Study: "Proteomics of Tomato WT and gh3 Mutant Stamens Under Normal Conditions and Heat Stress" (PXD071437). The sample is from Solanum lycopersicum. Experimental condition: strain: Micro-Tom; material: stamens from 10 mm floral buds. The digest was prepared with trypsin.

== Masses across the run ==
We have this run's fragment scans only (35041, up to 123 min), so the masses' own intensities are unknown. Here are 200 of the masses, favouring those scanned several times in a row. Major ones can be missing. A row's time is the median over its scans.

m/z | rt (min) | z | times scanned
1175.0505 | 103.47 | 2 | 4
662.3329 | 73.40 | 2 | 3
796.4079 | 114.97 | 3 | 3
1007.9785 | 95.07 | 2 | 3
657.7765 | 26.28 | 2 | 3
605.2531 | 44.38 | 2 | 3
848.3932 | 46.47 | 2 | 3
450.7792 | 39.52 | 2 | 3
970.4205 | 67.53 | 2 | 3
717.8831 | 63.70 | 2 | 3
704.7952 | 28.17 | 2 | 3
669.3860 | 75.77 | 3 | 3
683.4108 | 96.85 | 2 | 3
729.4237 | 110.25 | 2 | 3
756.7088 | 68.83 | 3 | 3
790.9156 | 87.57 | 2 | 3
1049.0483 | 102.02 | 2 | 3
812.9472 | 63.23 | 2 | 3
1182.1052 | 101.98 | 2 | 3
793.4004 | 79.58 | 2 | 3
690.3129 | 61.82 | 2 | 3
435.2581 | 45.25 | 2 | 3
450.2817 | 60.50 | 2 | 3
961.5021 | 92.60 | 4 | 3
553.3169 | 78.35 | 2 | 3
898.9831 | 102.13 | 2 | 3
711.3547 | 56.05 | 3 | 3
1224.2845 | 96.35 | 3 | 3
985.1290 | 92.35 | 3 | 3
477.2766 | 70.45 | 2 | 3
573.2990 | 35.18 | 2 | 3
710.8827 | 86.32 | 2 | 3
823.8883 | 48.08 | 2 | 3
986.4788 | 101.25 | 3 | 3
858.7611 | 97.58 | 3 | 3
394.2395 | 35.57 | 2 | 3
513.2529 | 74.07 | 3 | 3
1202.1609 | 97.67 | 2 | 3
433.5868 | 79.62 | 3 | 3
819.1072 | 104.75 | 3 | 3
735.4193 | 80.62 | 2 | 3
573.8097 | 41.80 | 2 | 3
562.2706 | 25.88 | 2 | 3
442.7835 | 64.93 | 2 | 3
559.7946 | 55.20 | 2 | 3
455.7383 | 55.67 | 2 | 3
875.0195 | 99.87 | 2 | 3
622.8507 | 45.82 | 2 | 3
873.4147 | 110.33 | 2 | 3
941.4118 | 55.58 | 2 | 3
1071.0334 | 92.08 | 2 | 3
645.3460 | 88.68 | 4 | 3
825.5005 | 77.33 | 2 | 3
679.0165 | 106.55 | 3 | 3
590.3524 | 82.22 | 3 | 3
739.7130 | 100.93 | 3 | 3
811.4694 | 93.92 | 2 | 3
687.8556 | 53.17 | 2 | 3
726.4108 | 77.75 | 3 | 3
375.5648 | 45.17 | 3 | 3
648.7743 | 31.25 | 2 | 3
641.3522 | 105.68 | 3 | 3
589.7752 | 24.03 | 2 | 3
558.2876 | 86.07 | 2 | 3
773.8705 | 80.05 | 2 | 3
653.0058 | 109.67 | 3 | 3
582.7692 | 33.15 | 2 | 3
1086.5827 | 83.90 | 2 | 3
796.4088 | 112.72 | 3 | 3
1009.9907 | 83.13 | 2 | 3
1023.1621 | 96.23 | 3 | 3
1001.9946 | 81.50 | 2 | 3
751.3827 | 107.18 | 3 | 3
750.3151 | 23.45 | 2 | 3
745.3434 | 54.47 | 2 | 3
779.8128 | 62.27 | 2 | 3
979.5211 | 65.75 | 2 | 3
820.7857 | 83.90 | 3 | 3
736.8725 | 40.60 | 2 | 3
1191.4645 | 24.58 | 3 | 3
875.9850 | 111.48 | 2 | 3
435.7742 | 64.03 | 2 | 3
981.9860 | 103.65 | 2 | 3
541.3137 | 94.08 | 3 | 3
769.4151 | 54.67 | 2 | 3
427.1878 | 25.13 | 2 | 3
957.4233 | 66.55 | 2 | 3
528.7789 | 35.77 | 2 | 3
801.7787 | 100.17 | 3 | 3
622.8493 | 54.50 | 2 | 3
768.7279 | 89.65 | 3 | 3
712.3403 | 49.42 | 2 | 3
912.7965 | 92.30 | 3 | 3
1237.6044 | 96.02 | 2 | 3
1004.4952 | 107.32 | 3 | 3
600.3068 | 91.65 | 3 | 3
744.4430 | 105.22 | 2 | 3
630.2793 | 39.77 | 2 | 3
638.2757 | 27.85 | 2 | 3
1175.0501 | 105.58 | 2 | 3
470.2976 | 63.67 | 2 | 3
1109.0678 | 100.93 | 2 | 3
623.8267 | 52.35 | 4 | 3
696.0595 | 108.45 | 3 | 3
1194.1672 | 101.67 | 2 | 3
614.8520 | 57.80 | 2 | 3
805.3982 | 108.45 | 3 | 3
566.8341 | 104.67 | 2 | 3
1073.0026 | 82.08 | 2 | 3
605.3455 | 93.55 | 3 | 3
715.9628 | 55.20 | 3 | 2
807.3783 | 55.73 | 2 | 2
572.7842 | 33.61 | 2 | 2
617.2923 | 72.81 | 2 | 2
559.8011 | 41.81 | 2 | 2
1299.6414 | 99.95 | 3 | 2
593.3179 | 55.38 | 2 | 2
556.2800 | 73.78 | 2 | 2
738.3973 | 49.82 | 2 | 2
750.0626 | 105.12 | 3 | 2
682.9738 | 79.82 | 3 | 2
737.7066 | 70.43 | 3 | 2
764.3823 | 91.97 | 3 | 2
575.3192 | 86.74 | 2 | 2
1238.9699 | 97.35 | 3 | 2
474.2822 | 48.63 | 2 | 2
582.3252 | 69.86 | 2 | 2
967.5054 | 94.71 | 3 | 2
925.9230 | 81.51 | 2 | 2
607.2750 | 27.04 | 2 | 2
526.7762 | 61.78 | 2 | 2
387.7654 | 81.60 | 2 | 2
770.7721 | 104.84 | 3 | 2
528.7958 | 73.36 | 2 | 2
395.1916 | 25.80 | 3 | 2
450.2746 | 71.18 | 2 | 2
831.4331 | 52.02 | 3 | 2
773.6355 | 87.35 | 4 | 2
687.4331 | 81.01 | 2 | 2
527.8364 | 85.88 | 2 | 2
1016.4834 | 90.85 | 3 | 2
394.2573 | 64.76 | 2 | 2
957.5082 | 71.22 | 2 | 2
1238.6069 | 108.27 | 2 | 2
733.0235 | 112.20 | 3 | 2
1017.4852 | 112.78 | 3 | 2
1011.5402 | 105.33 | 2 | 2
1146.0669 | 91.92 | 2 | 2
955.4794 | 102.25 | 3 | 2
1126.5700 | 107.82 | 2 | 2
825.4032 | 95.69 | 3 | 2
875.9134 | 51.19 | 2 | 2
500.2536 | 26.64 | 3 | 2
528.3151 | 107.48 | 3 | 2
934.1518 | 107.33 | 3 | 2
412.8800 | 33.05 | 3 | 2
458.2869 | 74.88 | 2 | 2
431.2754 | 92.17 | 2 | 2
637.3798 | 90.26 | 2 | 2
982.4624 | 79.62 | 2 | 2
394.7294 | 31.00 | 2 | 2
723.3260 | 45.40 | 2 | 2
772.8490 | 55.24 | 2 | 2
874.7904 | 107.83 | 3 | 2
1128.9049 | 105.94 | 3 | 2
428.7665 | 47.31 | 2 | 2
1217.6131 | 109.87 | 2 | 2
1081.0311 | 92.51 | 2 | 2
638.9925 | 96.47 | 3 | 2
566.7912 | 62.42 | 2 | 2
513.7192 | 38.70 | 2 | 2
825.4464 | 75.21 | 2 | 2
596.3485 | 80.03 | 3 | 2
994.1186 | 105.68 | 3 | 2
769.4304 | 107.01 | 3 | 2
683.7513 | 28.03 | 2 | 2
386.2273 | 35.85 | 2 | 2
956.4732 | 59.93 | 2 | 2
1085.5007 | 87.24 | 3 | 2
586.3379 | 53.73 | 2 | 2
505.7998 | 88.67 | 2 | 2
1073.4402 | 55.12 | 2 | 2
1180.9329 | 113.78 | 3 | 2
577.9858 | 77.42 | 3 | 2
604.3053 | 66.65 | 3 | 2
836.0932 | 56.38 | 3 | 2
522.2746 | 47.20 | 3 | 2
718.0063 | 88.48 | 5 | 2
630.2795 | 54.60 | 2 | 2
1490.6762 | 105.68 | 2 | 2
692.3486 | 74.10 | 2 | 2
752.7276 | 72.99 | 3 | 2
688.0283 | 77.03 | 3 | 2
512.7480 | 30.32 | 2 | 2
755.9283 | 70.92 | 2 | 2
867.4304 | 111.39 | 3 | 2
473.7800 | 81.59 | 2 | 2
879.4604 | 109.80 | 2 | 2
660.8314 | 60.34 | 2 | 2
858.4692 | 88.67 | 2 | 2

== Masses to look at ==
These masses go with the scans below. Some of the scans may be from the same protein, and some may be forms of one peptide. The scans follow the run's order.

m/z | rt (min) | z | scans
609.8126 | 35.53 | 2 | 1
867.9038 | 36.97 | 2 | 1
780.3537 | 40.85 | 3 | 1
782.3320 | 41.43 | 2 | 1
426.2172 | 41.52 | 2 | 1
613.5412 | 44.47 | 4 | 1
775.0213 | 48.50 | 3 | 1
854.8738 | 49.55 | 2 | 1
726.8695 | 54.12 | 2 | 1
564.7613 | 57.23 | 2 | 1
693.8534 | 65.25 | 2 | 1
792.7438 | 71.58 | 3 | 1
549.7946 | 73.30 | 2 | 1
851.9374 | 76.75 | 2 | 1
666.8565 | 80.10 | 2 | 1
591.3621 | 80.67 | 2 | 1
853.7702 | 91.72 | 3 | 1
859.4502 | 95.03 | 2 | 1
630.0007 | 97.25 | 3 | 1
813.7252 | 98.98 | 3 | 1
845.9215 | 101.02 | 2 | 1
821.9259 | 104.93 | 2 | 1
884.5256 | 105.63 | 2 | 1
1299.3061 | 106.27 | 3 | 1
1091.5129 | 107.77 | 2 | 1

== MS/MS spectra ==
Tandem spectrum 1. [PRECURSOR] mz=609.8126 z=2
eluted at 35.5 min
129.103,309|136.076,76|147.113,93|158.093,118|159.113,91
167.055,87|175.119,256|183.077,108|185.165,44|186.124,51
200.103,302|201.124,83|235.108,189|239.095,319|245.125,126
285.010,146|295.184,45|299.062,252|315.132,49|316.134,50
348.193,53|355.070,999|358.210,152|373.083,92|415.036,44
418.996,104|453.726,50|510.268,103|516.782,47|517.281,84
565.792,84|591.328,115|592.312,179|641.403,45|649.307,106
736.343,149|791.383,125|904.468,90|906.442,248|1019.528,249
Assigned peaks: [(136.08, "imm. Y"), (158.09, "y1-NH3"), (175.12, "y1"), (183.08, "b2-NH3"), (200.10, "b2"), (245.13, "y2-NH3"), (453.73, "y8 2+"), (510.27, "y9 2+"), (649.31, "y5"), (736.34, "y6"), (906.44, "y8"), (1019.53, "y9")]
Candidates, best first: {"AQLGLSHSYSR": 0.99}
Source protein: Nucleolar protein 56 (A0A3Q7F8Q2)

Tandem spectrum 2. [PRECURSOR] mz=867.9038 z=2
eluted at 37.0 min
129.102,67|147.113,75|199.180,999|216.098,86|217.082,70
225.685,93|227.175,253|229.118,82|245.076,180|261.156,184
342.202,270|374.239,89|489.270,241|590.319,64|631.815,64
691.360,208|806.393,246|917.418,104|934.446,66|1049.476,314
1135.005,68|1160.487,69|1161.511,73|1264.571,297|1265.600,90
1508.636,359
Assigned peaks: [(129.10, "y1-H2O"), (147.11, "y1"), (199.18, "a2"), (216.10, "int. SQ"), (217.08, "int. ES"), (227.18, "b2"), (229.12, "int. ID"), (245.08, "int. DE"), (261.16, "y2"), (342.20, "b3"), (374.24, "y3"), (489.27, "y4"), (590.32, "y5"), (691.36, "y6"), (806.39, "y7"), (917.42, "y8-NH3"), (934.45, "y8"), (1049.48, "y9"), (1264.57, "y11"), (1508.64, "y13")]
Candidates, best first: {"IIDESQDQDTTDLNK": 0.99}
Source protein: thiamine diphosphokinase (A0A3Q7I7B5)

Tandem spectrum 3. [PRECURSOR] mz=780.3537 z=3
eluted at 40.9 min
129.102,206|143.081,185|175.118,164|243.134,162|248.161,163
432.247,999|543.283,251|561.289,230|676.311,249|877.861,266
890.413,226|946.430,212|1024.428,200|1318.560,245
Assigned peaks: [(129.10, "y1-H2O"), (143.08, "b2"), (243.13, "int. IE"), (248.16, "y2"), (432.25, "y4"), (543.28, "y5-H2O"), (561.29, "y5"), (676.31, "y6"), (877.86, "y15 2+"), (890.41, "y8"), (1318.56, "y12-CH4SO")]
Candidates, best first: {"AAIETVEDKDTEM[Oxidation]DVDEPSTK": 0.90}
Source protein: Nucleolar protein 56 (A0A3Q7F8Q2)

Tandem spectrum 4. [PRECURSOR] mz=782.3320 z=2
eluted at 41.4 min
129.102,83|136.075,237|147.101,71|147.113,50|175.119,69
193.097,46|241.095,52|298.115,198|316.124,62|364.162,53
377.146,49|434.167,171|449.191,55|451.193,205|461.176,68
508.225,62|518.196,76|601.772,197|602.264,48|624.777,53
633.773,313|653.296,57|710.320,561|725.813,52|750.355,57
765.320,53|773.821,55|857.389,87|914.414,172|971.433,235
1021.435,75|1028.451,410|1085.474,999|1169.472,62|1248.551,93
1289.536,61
Assigned peaks: none made
Candidates, best first: no reliable match

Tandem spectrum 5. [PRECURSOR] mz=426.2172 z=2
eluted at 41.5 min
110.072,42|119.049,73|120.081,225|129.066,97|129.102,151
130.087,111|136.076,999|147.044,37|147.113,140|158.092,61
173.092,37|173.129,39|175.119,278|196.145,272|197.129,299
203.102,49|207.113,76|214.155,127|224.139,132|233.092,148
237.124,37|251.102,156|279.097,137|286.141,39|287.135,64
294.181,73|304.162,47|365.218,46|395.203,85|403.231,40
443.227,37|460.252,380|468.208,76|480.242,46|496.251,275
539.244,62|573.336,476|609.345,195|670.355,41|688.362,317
Assigned peaks: [(136.08, "imm. Y"), (158.09, "y1-NH3"), (175.12, "y1"), (251.10, "a2"), (279.10, "b2"), (286.14, "int. DLG"), (287.14, "y2-NH3"), (304.16, "y2"), (403.23, "y3"), (443.23, "y4-NH3"), (460.25, "y4"), (573.34, "y5"), (670.36, "y6-H2O"), (688.36, "y6")]
Candidates, best first: {"YDLGVER": 0.99}
Source protein: Ribosomal protein/NADH dehydrogenase domain-containing protein (LOC101252593, A0A3Q7H403)

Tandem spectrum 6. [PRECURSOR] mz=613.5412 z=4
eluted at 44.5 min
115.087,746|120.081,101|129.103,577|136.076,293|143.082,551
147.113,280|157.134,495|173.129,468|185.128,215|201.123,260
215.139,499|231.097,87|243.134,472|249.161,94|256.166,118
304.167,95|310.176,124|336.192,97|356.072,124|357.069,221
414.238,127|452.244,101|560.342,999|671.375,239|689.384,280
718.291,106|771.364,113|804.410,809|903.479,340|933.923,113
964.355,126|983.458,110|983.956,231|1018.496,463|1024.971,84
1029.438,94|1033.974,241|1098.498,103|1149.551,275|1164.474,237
Assigned peaks: [(115.09, "a2"), (129.10, "y1-H2O"), (143.08, "b2"), (147.11, "y1"), (157.13, "int. AI-CO"), (173.13, "int. TV-CO"), (185.13, "int. AI"), (201.12, "int. TV"), (215.14, "int. IE-CO"), (231.10, "int. ET"), (243.13, "int. IE"), (256.17, "b3"), (336.19, "y6-H2O 2+"), (414.24, "int. PSTK"), (452.24, "y8 2+"), (560.34, "y5"), (671.38, "y6-H2O"), (689.38, "y6"), (804.41, "y7"), (903.48, "y8"), (933.92, "y16 2+"), (983.46, "y17 2+"), (983.96, "y17 2+ isotope"), (1024.97, "y18-H2O 2+"), (1029.44, "b19-H2O 2+"), (1033.97, "y18 2+"), (1098.50, "y19 2+"), (1149.55, "y10")]
Candidates, best first: {"AAIETVEDKDTEMDVDEPSTKK": 0.99}
Source protein: Nucleolar protein 56 (A0A3Q7F8Q2)

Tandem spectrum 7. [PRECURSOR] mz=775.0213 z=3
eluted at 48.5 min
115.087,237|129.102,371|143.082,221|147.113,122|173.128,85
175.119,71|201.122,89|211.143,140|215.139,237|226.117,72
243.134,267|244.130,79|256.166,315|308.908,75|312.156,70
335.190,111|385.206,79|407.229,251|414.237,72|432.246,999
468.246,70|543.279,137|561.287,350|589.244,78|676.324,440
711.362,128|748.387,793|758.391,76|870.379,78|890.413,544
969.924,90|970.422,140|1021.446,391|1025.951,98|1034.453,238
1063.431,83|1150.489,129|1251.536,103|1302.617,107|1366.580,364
Relative to scan 3, the neutral mass is about 16.00 Da lighter. Shared peaks include scan 3's b2, y4, y5, y6 and y8.
Assigned peaks: [(115.09, "a2"), (129.10, "y1-H2O"), (143.08, "b2"), (147.11, "y1"), (173.13, "int. TV-CO"), (201.12, "int. TV"), (215.14, "int. IE-CO"), (243.13, "int. IE"), (244.13, "int. DK"), (256.17, "b3"), (335.19, "y3"), (385.21, "b4"), (414.24, "y4-H2O"), (432.25, "y4"), (468.25, "b5-H2O"), (543.28, "y5-H2O"), (561.29, "y5"), (676.32, "y6"), (890.41, "y8"), (969.92, "y17 2+"), (970.42, "y17 2+ isotope"), (1021.45, "y9"), (1025.95, "y18-NH3 2+"), (1034.45, "y18 2+"), (1150.49, "y10"), (1251.54, "y11"), (1302.62, "b12"), (1366.58, "y12")]
Candidates, best first: {"AAIETVEDKDTEMDVDEPSTK": 0.99}
Source protein: Nucleolar protein 56 (A0A3Q7F8Q2)

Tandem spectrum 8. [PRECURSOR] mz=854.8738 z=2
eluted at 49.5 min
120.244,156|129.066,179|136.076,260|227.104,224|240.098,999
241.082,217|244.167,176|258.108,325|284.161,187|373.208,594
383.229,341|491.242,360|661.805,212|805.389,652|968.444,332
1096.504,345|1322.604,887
Assigned peaks: [(129.07, "int. AG"), (136.08, "imm. Y"), (227.10, "int. EP"), (240.10, "b2-H2O"), (241.08, "b2-NH3"), (258.11, "b2"), (491.24, "y5"), (661.81, "y11 2+"), (805.39, "y7"), (968.44, "y8"), (1096.50, "y9"), (1322.60, "y11")]
Candidates, best first: {"EQEPEQYWQSAGEK": 0.90}
Source protein: Transmembrane protein (LOC101257372, A0A3Q7GI68)

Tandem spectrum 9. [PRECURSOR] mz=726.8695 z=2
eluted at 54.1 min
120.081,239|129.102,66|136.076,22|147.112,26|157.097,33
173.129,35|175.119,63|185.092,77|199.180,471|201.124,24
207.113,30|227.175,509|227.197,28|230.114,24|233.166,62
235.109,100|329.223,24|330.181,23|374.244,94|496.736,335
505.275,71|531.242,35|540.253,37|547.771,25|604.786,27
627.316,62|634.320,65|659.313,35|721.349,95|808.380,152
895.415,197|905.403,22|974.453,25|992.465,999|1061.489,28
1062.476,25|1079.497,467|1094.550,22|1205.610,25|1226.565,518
Assigned peaks: [(120.08, "imm. F"), (157.10, "int. SP-CO"), (175.12, "y1"), (185.09, "int. SP"), (199.18, "a2"), (207.11, "int. FS-CO"), (227.18, "b2"), (230.11, "int. SAA"), (235.11, "int. FS"), (330.18, "y3-NH3"), (374.24, "b3"), (496.74, "y10 2+"), (505.28, "y5"), (531.24, "y11-H2O 2+"), (540.25, "y11 2+"), (604.79, "y12-H2O 2+"), (634.32, "y6"), (721.35, "y7"), (808.38, "y8"), (895.42, "y9"), (974.45, "y10-H2O"), (992.47, "y10"), (1061.49, "y11-H2O"), (1062.48, "y11-NH3"), (1079.50, "y11"), (1226.57, "y12")]
Candidates, best first: {"ILFSPSSSESAATR": 0.99}
Source protein: Ribosomal protein/NADH dehydrogenase domain-containing protein (LOC101252593, A0A3Q7H403)

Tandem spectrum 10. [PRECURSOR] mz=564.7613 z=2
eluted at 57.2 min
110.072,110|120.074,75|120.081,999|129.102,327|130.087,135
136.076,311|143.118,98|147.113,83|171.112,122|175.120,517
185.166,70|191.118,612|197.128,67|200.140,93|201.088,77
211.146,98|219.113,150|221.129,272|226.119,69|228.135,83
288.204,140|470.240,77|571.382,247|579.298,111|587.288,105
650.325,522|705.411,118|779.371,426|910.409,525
Assigned peaks: [(120.08, "imm. F"), (175.12, "y1"), (191.12, "a2"), (201.09, "int. EA"), (219.11, "b2"), (650.33, "y5"), (779.37, "y6"), (910.41, "y7")]
Candidates, best first: {"AFMEAEFQR": 0.99}
Source protein: V-type proton ATPase subunit G (LOC101254490, A0A3Q7GPN6)

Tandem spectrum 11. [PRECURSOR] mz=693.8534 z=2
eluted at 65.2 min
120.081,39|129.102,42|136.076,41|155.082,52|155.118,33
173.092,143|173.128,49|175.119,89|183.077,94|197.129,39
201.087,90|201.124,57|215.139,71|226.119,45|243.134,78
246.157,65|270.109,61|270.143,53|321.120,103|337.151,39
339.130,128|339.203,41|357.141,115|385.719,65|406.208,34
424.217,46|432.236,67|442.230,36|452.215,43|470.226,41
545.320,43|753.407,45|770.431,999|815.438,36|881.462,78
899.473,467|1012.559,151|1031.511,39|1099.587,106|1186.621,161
Assigned peaks: [(173.09, "a2"), (173.13, "int. SI-CO"), (175.12, "y1"), (183.08, "b2-H2O"), (201.09, "b2"), (201.12, "int. SI"), (215.14, "int. IE-CO"), (226.12, "int. PQ"), (243.13, "int. IE"), (246.16, "y2"), (270.11, "b3-H2O"), (339.20, "int. PQL"), (357.14, "b4-H2O"), (385.72, "y6 2+"), (432.24, "y3"), (470.23, "b5-H2O"), (545.32, "y4"), (753.41, "y6-NH3"), (770.43, "y6"), (881.46, "y7-H2O"), (899.47, "y7"), (1012.56, "y8"), (1099.59, "y9"), (1186.62, "y10")]
Candidates, best first: {"EASSIEPQLWAR": 0.99}
Source protein: Ribosomal protein/NADH dehydrogenase domain-containing protein (LOC101252593, A0A3Q7H403)

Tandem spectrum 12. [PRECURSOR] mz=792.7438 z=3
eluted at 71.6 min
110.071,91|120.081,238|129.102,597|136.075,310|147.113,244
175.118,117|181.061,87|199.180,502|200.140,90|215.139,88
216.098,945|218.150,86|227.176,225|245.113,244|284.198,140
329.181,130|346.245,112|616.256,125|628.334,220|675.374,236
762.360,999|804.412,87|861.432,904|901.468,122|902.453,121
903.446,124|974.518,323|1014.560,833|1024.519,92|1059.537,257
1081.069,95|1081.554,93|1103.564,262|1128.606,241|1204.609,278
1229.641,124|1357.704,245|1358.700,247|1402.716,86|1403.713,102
Assigned peaks: [(129.10, "y1-H2O"), (147.11, "y1"), (200.14, "y2-H2O"), (215.14, "int. LT"), (216.10, "b2"), (218.15, "y2"), (329.18, "b3"), (346.25, "y3"), (628.33, "b12-H2O 2+"), (762.36, "y7"), (861.43, "y8"), (901.47, "b8"), (974.52, "y9"), (1024.52, "y19 2+"), (1059.54, "b10"), (1081.07, "y20 2+"), (1103.56, "y10"), (1204.61, "y11"), (1402.72, "b13"), (1403.71, "b13 isotope")]
Candidates, best first: {"SQLSEDKISALTEIVGDEDKAK": 0.99}
Source protein: Nucleolar protein 56 (A0A3Q7F8Q2)
Likely co-fragmented peptide: IIGATNPLESAAGTIR/2 at m/z 792.44, with y1 175.12, b2 227.18, b3 284.20, y7 675.37, y10 1014.56, y11 1128.61, y14 1357.70

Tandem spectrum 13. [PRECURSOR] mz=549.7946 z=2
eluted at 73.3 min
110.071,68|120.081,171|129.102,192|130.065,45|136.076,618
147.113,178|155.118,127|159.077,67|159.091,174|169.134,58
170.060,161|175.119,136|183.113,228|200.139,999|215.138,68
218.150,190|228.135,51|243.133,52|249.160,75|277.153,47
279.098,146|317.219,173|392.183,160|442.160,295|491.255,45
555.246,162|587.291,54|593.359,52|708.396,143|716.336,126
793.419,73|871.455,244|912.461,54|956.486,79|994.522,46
Assigned peaks: [(129.10, "y1-H2O"), (136.08, "imm. Y"), (147.11, "y1"), (200.14, "a2"), (218.15, "y2"), (228.14, "b2"), (249.16, "int. LY-CO"), (277.15, "int. LY"), (279.10, "int. YD"), (317.22, "y3"), (392.18, "int. LYD"), (442.16, "int. YDY"), (555.25, "int. LYDY"), (708.40, "y6"), (871.46, "y7")]
Candidates, best first: {"NLYDYLVAK": 0.99}
Source protein: Nucleolar protein 56 (A0A3Q7F8Q2)

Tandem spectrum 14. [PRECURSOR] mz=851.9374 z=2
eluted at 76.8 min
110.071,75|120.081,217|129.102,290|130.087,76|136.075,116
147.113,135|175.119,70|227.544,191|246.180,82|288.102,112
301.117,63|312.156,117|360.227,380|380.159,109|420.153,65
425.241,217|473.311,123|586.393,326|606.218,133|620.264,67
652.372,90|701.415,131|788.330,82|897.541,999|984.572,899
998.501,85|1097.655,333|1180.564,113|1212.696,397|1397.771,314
Assigned peaks: [(129.10, "y1-H2O"), (130.09, "y1-NH3"), (147.11, "y1"), (246.18, "y2"), (288.10, "b3-H2O"), (301.12, "int. GQD"), (312.16, "int. PVD"), (360.23, "y3"), (420.15, "int. SM[Oxidation]GQ"), (425.24, "int. PVDL"), (473.31, "y4"), (586.39, "y5"), (606.22, "b6"), (652.37, "int. PVDLIN"), (701.42, "y6"), (788.33, "b8-H2O"), (897.54, "y8"), (984.57, "y9"), (1097.66, "y10"), (1212.70, "y11"), (1397.77, "y13")]
Candidates, best first: {"ASM[Oxidation]GQDLSPVDLINVK": 0.99}
Source protein: Nucleolar protein 56 (A0A3Q7F8Q2)

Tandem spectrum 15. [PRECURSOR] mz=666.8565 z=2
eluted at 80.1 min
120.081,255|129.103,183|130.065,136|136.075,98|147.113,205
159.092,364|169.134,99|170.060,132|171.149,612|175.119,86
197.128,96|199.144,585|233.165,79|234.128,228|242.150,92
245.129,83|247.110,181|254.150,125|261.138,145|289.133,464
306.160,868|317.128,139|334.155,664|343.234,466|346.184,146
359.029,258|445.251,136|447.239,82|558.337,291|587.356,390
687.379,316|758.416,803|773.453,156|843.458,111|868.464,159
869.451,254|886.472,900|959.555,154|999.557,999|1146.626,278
Assigned peaks: [(120.08, "imm. F"), (159.09, "imm. W"), (175.12, "y1"), (242.15, "int. IQ"), (306.16, "a2"), (334.16, "b2"), (346.18, "y3"), (445.25, "y4"), (447.24, "b3"), (558.34, "y5"), (687.38, "y6"), (758.42, "y7"), (868.46, "y8-H2O"), (869.45, "y8-NH3"), (886.47, "y8"), (999.56, "y9"), (1146.63, "y10")]
Candidates, best first: {"WFIQAELVNGR": 0.99}
Source protein: Chlorophyll a-b binding protein, chloroplastic (A0A3Q7FU35)

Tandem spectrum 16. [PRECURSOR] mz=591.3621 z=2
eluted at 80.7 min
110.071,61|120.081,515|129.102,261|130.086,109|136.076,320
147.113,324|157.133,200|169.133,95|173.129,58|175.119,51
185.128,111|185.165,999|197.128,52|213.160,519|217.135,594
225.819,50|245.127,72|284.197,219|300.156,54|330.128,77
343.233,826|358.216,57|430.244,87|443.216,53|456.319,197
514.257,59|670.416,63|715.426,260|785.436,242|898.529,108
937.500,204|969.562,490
Assigned peaks: [(129.10, "y1-H2O"), (130.09, "y1-NH3"), (147.11, "y1"), (157.13, "int. IA-CO"), (169.13, "int. PV-CO"), (185.13, "int. IA"), (185.17, "a2"), (197.13, "int. PV"), (213.16, "b2"), (284.20, "b3"), (300.16, "int. ALD"), (330.13, "int. DVD"), (343.23, "y3"), (443.22, "int. LDVD"), (456.32, "y4"), (670.42, "y6"), (785.44, "y7"), (898.53, "y8"), (969.56, "y9")]
Candidates, best first: {"VIALDVDLPVK": 0.99}
Source protein: CBS domain-containing protein (A0A3Q7EGI1)

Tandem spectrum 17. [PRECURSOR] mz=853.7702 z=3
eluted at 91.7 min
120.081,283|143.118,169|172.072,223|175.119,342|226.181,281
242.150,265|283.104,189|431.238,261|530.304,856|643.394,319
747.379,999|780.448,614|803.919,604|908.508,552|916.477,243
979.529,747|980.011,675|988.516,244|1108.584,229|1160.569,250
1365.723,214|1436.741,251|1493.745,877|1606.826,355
Assigned peaks: [(172.07, "b2"), (175.12, "y1"), (242.15, "int. IQ"), (283.10, "b3-NH3"), (431.24, "y4"), (530.30, "y5"), (643.39, "y6"), (747.38, "y14 2+"), (780.45, "y7"), (803.92, "y15 2+"), (908.51, "y8"), (979.53, "y9"), (980.01, "y18-NH3 2+"), (988.52, "y18 2+"), (1108.58, "y10"), (1436.74, "y13"), (1493.75, "y14"), (1606.83, "y15")]
Candidates, best first: {"GNQNGIQQLLGAEQEAQHIVNAAR": 0.99}
Source protein: V-type proton ATPase subunit G (LOC101254490, A0A3Q7GPN6)

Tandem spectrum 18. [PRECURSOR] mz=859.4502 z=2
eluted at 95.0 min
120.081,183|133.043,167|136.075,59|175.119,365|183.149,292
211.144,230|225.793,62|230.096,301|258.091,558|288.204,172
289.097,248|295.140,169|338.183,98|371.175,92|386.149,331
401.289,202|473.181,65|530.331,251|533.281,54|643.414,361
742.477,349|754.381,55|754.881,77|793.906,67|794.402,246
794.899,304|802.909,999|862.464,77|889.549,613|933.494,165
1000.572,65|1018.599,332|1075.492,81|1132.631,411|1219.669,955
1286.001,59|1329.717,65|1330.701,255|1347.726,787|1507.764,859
Assigned peaks: [(120.08, "imm. F"), (133.04, "imm. C(cam)"), (175.12, "y1"), (183.15, "a2"), (211.14, "b2"), (230.10, "int. PC[Carbamidomethyl]-CO"), (258.09, "int. PC[Carbamidomethyl]"), (288.20, "y2"), (289.10, "int. C[Carbamidomethyl]Q"), (371.18, "b3"), (386.15, "int. PC[Carbamidomethyl]Q"), (401.29, "y3"), (473.18, "int. PC[Carbamidomethyl]QS"), (530.33, "y4"), (643.41, "y5"), (742.48, "y6"), (754.38, "y12 2+"), (754.88, "y12 2+ isotope"), (793.91, "y13-H2O 2+"), (794.40, "y13-NH3 2+"), (794.90, "y13-NH3 2+ isotope"), (802.91, "y13 2+"), (889.55, "y7"), (1000.57, "y8-H2O"), (1018.60, "y8"), (1075.49, "b9"), (1132.63, "y9"), (1219.67, "y10"), (1329.72, "y11-H2O"), (1330.70, "y11-NH3"), (1347.73, "y11"), (1507.76, "y12")]
Candidates, best first: {"IPC[Carbamidomethyl]QSNEFVLEILR": 0.99}
Source protein: Nucleolar protein 56 (A0A3Q7F8Q2)

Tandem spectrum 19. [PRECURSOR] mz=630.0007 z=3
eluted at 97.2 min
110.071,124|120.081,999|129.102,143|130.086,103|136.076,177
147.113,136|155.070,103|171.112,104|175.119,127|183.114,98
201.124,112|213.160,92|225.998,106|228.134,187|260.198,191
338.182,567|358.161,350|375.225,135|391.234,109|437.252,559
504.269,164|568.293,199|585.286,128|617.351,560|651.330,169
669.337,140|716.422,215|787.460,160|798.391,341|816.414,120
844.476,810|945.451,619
Assigned peaks: [(110.07, "imm. H"), (120.08, "imm. F"), (129.10, "y1-H2O"), (130.09, "y1-NH3"), (147.11, "y1"), (171.11, "int. AV"), (183.11, "b2-H2O"), (201.12, "b2"), (213.16, "int. VL"), (228.13, "int. VGA"), (260.20, "y2"), (338.18, "b3"), (358.16, "int. LED"), (375.23, "y3"), (437.25, "b4"), (504.27, "y4"), (568.29, "b5"), (617.35, "y5"), (651.33, "b6-H2O"), (669.34, "b6"), (716.42, "y6"), (787.46, "y7"), (798.39, "b7-H2O"), (816.41, "b7"), (844.48, "y8"), (945.45, "b8")]
Candidates, best first: {"SIHVMTFEVGAVLEDIK": 0.99}
Source protein: Transferase, transferring glycosyl groups (A0A3Q7E8W2)

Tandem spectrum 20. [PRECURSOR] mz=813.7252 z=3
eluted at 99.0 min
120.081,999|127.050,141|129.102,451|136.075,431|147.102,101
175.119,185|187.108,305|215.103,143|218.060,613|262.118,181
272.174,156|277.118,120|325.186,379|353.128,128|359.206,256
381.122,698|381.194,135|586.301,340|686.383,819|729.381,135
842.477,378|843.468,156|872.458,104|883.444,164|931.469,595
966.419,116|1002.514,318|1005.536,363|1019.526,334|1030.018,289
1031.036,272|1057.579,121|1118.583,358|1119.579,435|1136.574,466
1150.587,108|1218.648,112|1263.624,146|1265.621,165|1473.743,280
Assigned peaks: [(120.08, "imm. F"), (129.10, "y1-H2O"), (136.08, "imm. Y"), (218.06, "b2"), (325.19, "int. NPL"), (353.13, "a3"), (381.12, "b3"), (586.30, "int. PGGIFN"), (931.47, "y8"), (966.42, "b9"), (1002.51, "y9"), (1030.02, "y19 2+"), (1263.62, "y11"), (1473.74, "y13")]
Candidates, best first: {"C[Carbamidomethyl]GYPGGIFNPLNFAPTEEAKEK": 0.90}
Source protein: Chlorophyll a-b binding protein, chloroplastic (A0A3Q7FU35)

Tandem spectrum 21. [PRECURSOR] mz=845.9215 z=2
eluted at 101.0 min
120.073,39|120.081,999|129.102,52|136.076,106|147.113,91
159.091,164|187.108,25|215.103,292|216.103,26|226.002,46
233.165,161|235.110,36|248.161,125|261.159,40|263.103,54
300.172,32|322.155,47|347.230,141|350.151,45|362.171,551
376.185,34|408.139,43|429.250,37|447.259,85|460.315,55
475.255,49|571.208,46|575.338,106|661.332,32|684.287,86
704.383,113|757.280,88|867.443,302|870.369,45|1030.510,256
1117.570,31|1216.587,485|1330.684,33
Assigned peaks: [(120.08, "imm. F"), (129.10, "y1-H2O"), (136.08, "imm. Y"), (147.11, "y1"), (159.09, "imm. W"), (187.11, "a2"), (215.10, "b2"), (233.17, "int. FI-CO"), (235.11, "int. DF-CO"), (248.16, "y2"), (261.16, "int. FI"), (263.10, "int. DF"), (300.17, "int. IW"), (322.16, "int. WY-CO"), (347.23, "y3"), (350.15, "int. WY"), (362.17, "b3"), (376.19, "int. DFI"), (408.14, "int. YED"), (447.26, "a4"), (460.32, "y4"), (475.26, "b4"), (575.34, "y5"), (661.33, "b5"), (704.38, "y6"), (867.44, "y7"), (1030.51, "y8"), (1216.59, "y9")]
Candidates, best first: {"VDFIWYYEDIVTK": 0.99}
Source protein: Transferase, transferring glycosyl groups (A0A3Q7E8W2)

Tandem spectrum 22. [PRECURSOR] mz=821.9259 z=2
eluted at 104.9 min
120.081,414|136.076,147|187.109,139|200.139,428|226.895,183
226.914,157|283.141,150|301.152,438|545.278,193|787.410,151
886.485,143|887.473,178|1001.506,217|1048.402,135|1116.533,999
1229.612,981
Assigned peaks: [(187.11, "b2"), (283.14, "b3-H2O"), (301.15, "b3"), (545.28, "y4"), (787.41, "y6"), (886.49, "y7"), (1001.51, "y8"), (1116.53, "y9"), (1229.61, "y10")]
Candidates, best first: {"VSNIIDDVLEWSPR": 0.99}
Source protein: Uncharacterized protein (LOC101265358, A0A3Q7E9V7)

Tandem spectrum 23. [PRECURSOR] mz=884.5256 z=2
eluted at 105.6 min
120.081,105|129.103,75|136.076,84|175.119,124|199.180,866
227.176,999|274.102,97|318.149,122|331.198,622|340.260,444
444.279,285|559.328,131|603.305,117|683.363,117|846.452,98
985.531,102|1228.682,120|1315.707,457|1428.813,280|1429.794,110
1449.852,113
Assigned peaks: [(129.10, "y1-H2O"), (199.18, "a2"), (227.18, "b2"), (331.20, "y3"), (340.26, "b3"), (444.28, "y4"), (1228.68, "y11"), (1315.71, "y12")]
Candidates, best first: {"IILLSDDSLIQLLPSK": 0.90}
Source protein: thiamine diphosphokinase (A0A3Q7I7B5)

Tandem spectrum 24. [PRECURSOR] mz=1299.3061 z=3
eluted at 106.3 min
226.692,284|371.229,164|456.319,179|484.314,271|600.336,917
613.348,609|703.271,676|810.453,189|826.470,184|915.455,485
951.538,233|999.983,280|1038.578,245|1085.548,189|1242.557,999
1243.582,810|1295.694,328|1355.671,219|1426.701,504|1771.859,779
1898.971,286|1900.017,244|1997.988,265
Assigned peaks: [(600.34, "y5"), (613.35, "b5"), (915.46, "y8"), (951.54, "b9"), (1038.58, "b10"), (1085.55, "y10"), (1295.69, "y12"), (1898.97, "b18")]
Candidates, best first: {"KGQWLPGLASPDYLDGSLPGDNGFDPLGLAEDPENLK": 0.90}
Source protein: Chlorophyll a-b binding protein, chloroplastic (A0A3Q7FU35)
Likely co-fragmented peptide: ILGSLINDPTFALPYWNWDHPK/2 at m/z 1299.16, with b4 371.23, b5 484.31, b8 826.47, y11 1426.70, y14 1771.86

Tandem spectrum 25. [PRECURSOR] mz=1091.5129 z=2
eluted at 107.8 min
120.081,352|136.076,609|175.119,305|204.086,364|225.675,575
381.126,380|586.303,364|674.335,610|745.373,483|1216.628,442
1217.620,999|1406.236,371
Relative to scan 20, the neutral mass is about 257.14 Da lighter. The peaks in common include that scan's b3. Moved by the same mass: scan 20's y8 to 674.34 (y6 here), y9 to 745.37 (y7 here).
Assigned peaks: [(120.08, "imm. F"), (136.08, "imm. Y"), (381.13, "b3"), (674.34, "y6"), (745.37, "y7"), (1216.63, "y11")]
Candidates, best first: {"C[Carbamidomethyl]GYPGGIFNPLNFAPTEEAK": 0.60}
Source protein: Chlorophyll a-b binding protein, chloroplastic (A0A3Q7FU35), if the peptide is right

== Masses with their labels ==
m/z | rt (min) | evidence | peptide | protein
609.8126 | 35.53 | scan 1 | AQLGLSHSYSR | Nucleolar protein 56 (A0A3Q7F8Q2)
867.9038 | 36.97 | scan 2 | IIDESQDQDTTDLNK | thiamine diphosphokinase (A0A3Q7I7B5)
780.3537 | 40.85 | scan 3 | AAIETVEDKDTEM[Oxidation]DVDEPSTK | Nucleolar protein 56 (A0A3Q7F8Q2)
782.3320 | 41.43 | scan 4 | unknown | -
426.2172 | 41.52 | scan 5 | YDLGVER | Ribosomal protein/NADH dehydrogenase domain-containing protein (A0A3Q7H403)
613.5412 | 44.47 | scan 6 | AAIETVEDKDTEMDVDEPSTKK | Nucleolar protein 56 (A0A3Q7F8Q2)
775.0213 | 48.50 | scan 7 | AAIETVEDKDTEMDVDEPSTK | Nucleolar protein 56 (A0A3Q7F8Q2)
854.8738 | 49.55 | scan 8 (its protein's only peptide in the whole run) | EQEPEQYWQSAGEK | Transmembrane protein (A0A3Q7GI68) (rests on one peptide)
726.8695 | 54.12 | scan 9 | ILFSPSSSESAATR | Ribosomal protein/NADH dehydrogenase domain-containing protein (A0A3Q7H403)
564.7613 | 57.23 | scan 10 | AFMEAEFQR | V-type proton ATPase subunit G (A0A3Q7GPN6)
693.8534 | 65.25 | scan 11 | EASSIEPQLWAR | Ribosomal protein/NADH dehydrogenase domain-containing protein (A0A3Q7H403)
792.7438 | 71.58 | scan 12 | SQLSEDKISALTEIVGDEDKAK | Nucleolar protein 56 (A0A3Q7F8Q2)
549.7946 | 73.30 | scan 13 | NLYDYLVAK | Nucleolar protein 56 (A0A3Q7F8Q2)
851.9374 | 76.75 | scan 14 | ASM[Oxidation]GQDLSPVDLINVK | Nucleolar protein 56 (A0A3Q7F8Q2)
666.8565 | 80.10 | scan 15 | WFIQAELVNGR | Chlorophyll a-b binding protein, chloroplastic (A0A3Q7FU35)
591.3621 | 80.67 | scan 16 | VIALDVDLPVK | CBS domain-containing protein (A0A3Q7EGI1)
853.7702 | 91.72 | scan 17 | GNQNGIQQLLGAEQEAQHIVNAAR | V-type proton ATPase subunit G (A0A3Q7GPN6)
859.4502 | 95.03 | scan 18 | IPC[Carbamidomethyl]QSNEFVLEILR | Nucleolar protein 56 (A0A3Q7F8Q2)
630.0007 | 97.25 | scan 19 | SIHVMTFEVGAVLEDIK | Transferase, transferring glycosyl groups (A0A3Q7E8W2)
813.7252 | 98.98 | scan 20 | C[Carbamidomethyl]GYPGGIFNPLNFAPTEEAKEK | Chlorophyll a-b binding protein, chloroplastic (A0A3Q7FU35)
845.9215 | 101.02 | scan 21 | VDFIWYYEDIVTK | Transferase, transferring glycosyl groups (A0A3Q7E8W2)
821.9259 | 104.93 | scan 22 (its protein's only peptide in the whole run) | VSNIIDDVLEWSPR | Uncharacterized protein (A0A3Q7E9V7) (rests on one peptide)
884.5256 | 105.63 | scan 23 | IILLSDDSLIQLLPSK | thiamine diphosphokinase (A0A3Q7I7B5)
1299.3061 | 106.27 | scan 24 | KGQWLPGLASPDYLDGSLPGDNGFDPLGLAEDPENLK | Chlorophyll a-b binding protein, chloroplastic (A0A3Q7FU35)
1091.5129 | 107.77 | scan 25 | C[Carbamidomethyl]GYPGGIFNPLNFAPTEEAK (uncertain) | Chlorophyll a-b binding protein, chloroplastic (A0A3Q7FU35), if the peptide is right

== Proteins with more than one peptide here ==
- Scans 1, 3, 6, 7, 12, 13, 14 and 18: 7 peptides of Nucleolar protein 56 (A0A3Q7F8Q2). These scans cover residues 113-126, 147-157, 224-245, 253-268, 283-291 and 426-447 of its 516 residues.
- Scans 2 and 23: 2 peptides of thiamine diphosphokinase (A0A3Q7I7B5). These scans cover residues 128-142 and 188-203 of its 1255 residues.
- Scans 5, 9 and 11: 3 peptides of Ribosomal protein/NADH dehydrogenase domain-containing protein (LOC101252593, A0A3Q7H403). These scans cover residues 16-29 and 52-70 of its 98 residues.
- Scans 10 and 17: 2 peptides of V-type proton ATPase subunit G (LOC101254490, A0A3Q7GPN6). These scans cover residues 6-29 and 52-60 of its 111 residues.
- Scans 15, 20 and 24: 3 peptides of Chlorophyll a-b binding protein, chloroplastic (A0A3Q7FU35). These scans cover residues 89-136 and 218-239 of its 287 residues. Scan 25 may belong here too.
- Scans 19 and 21: 2 peptides of Transferase, transferring glycosyl groups (A0A3Q7E8W2). These scans cover residues 141-153 and 165-181 of its 217 residues.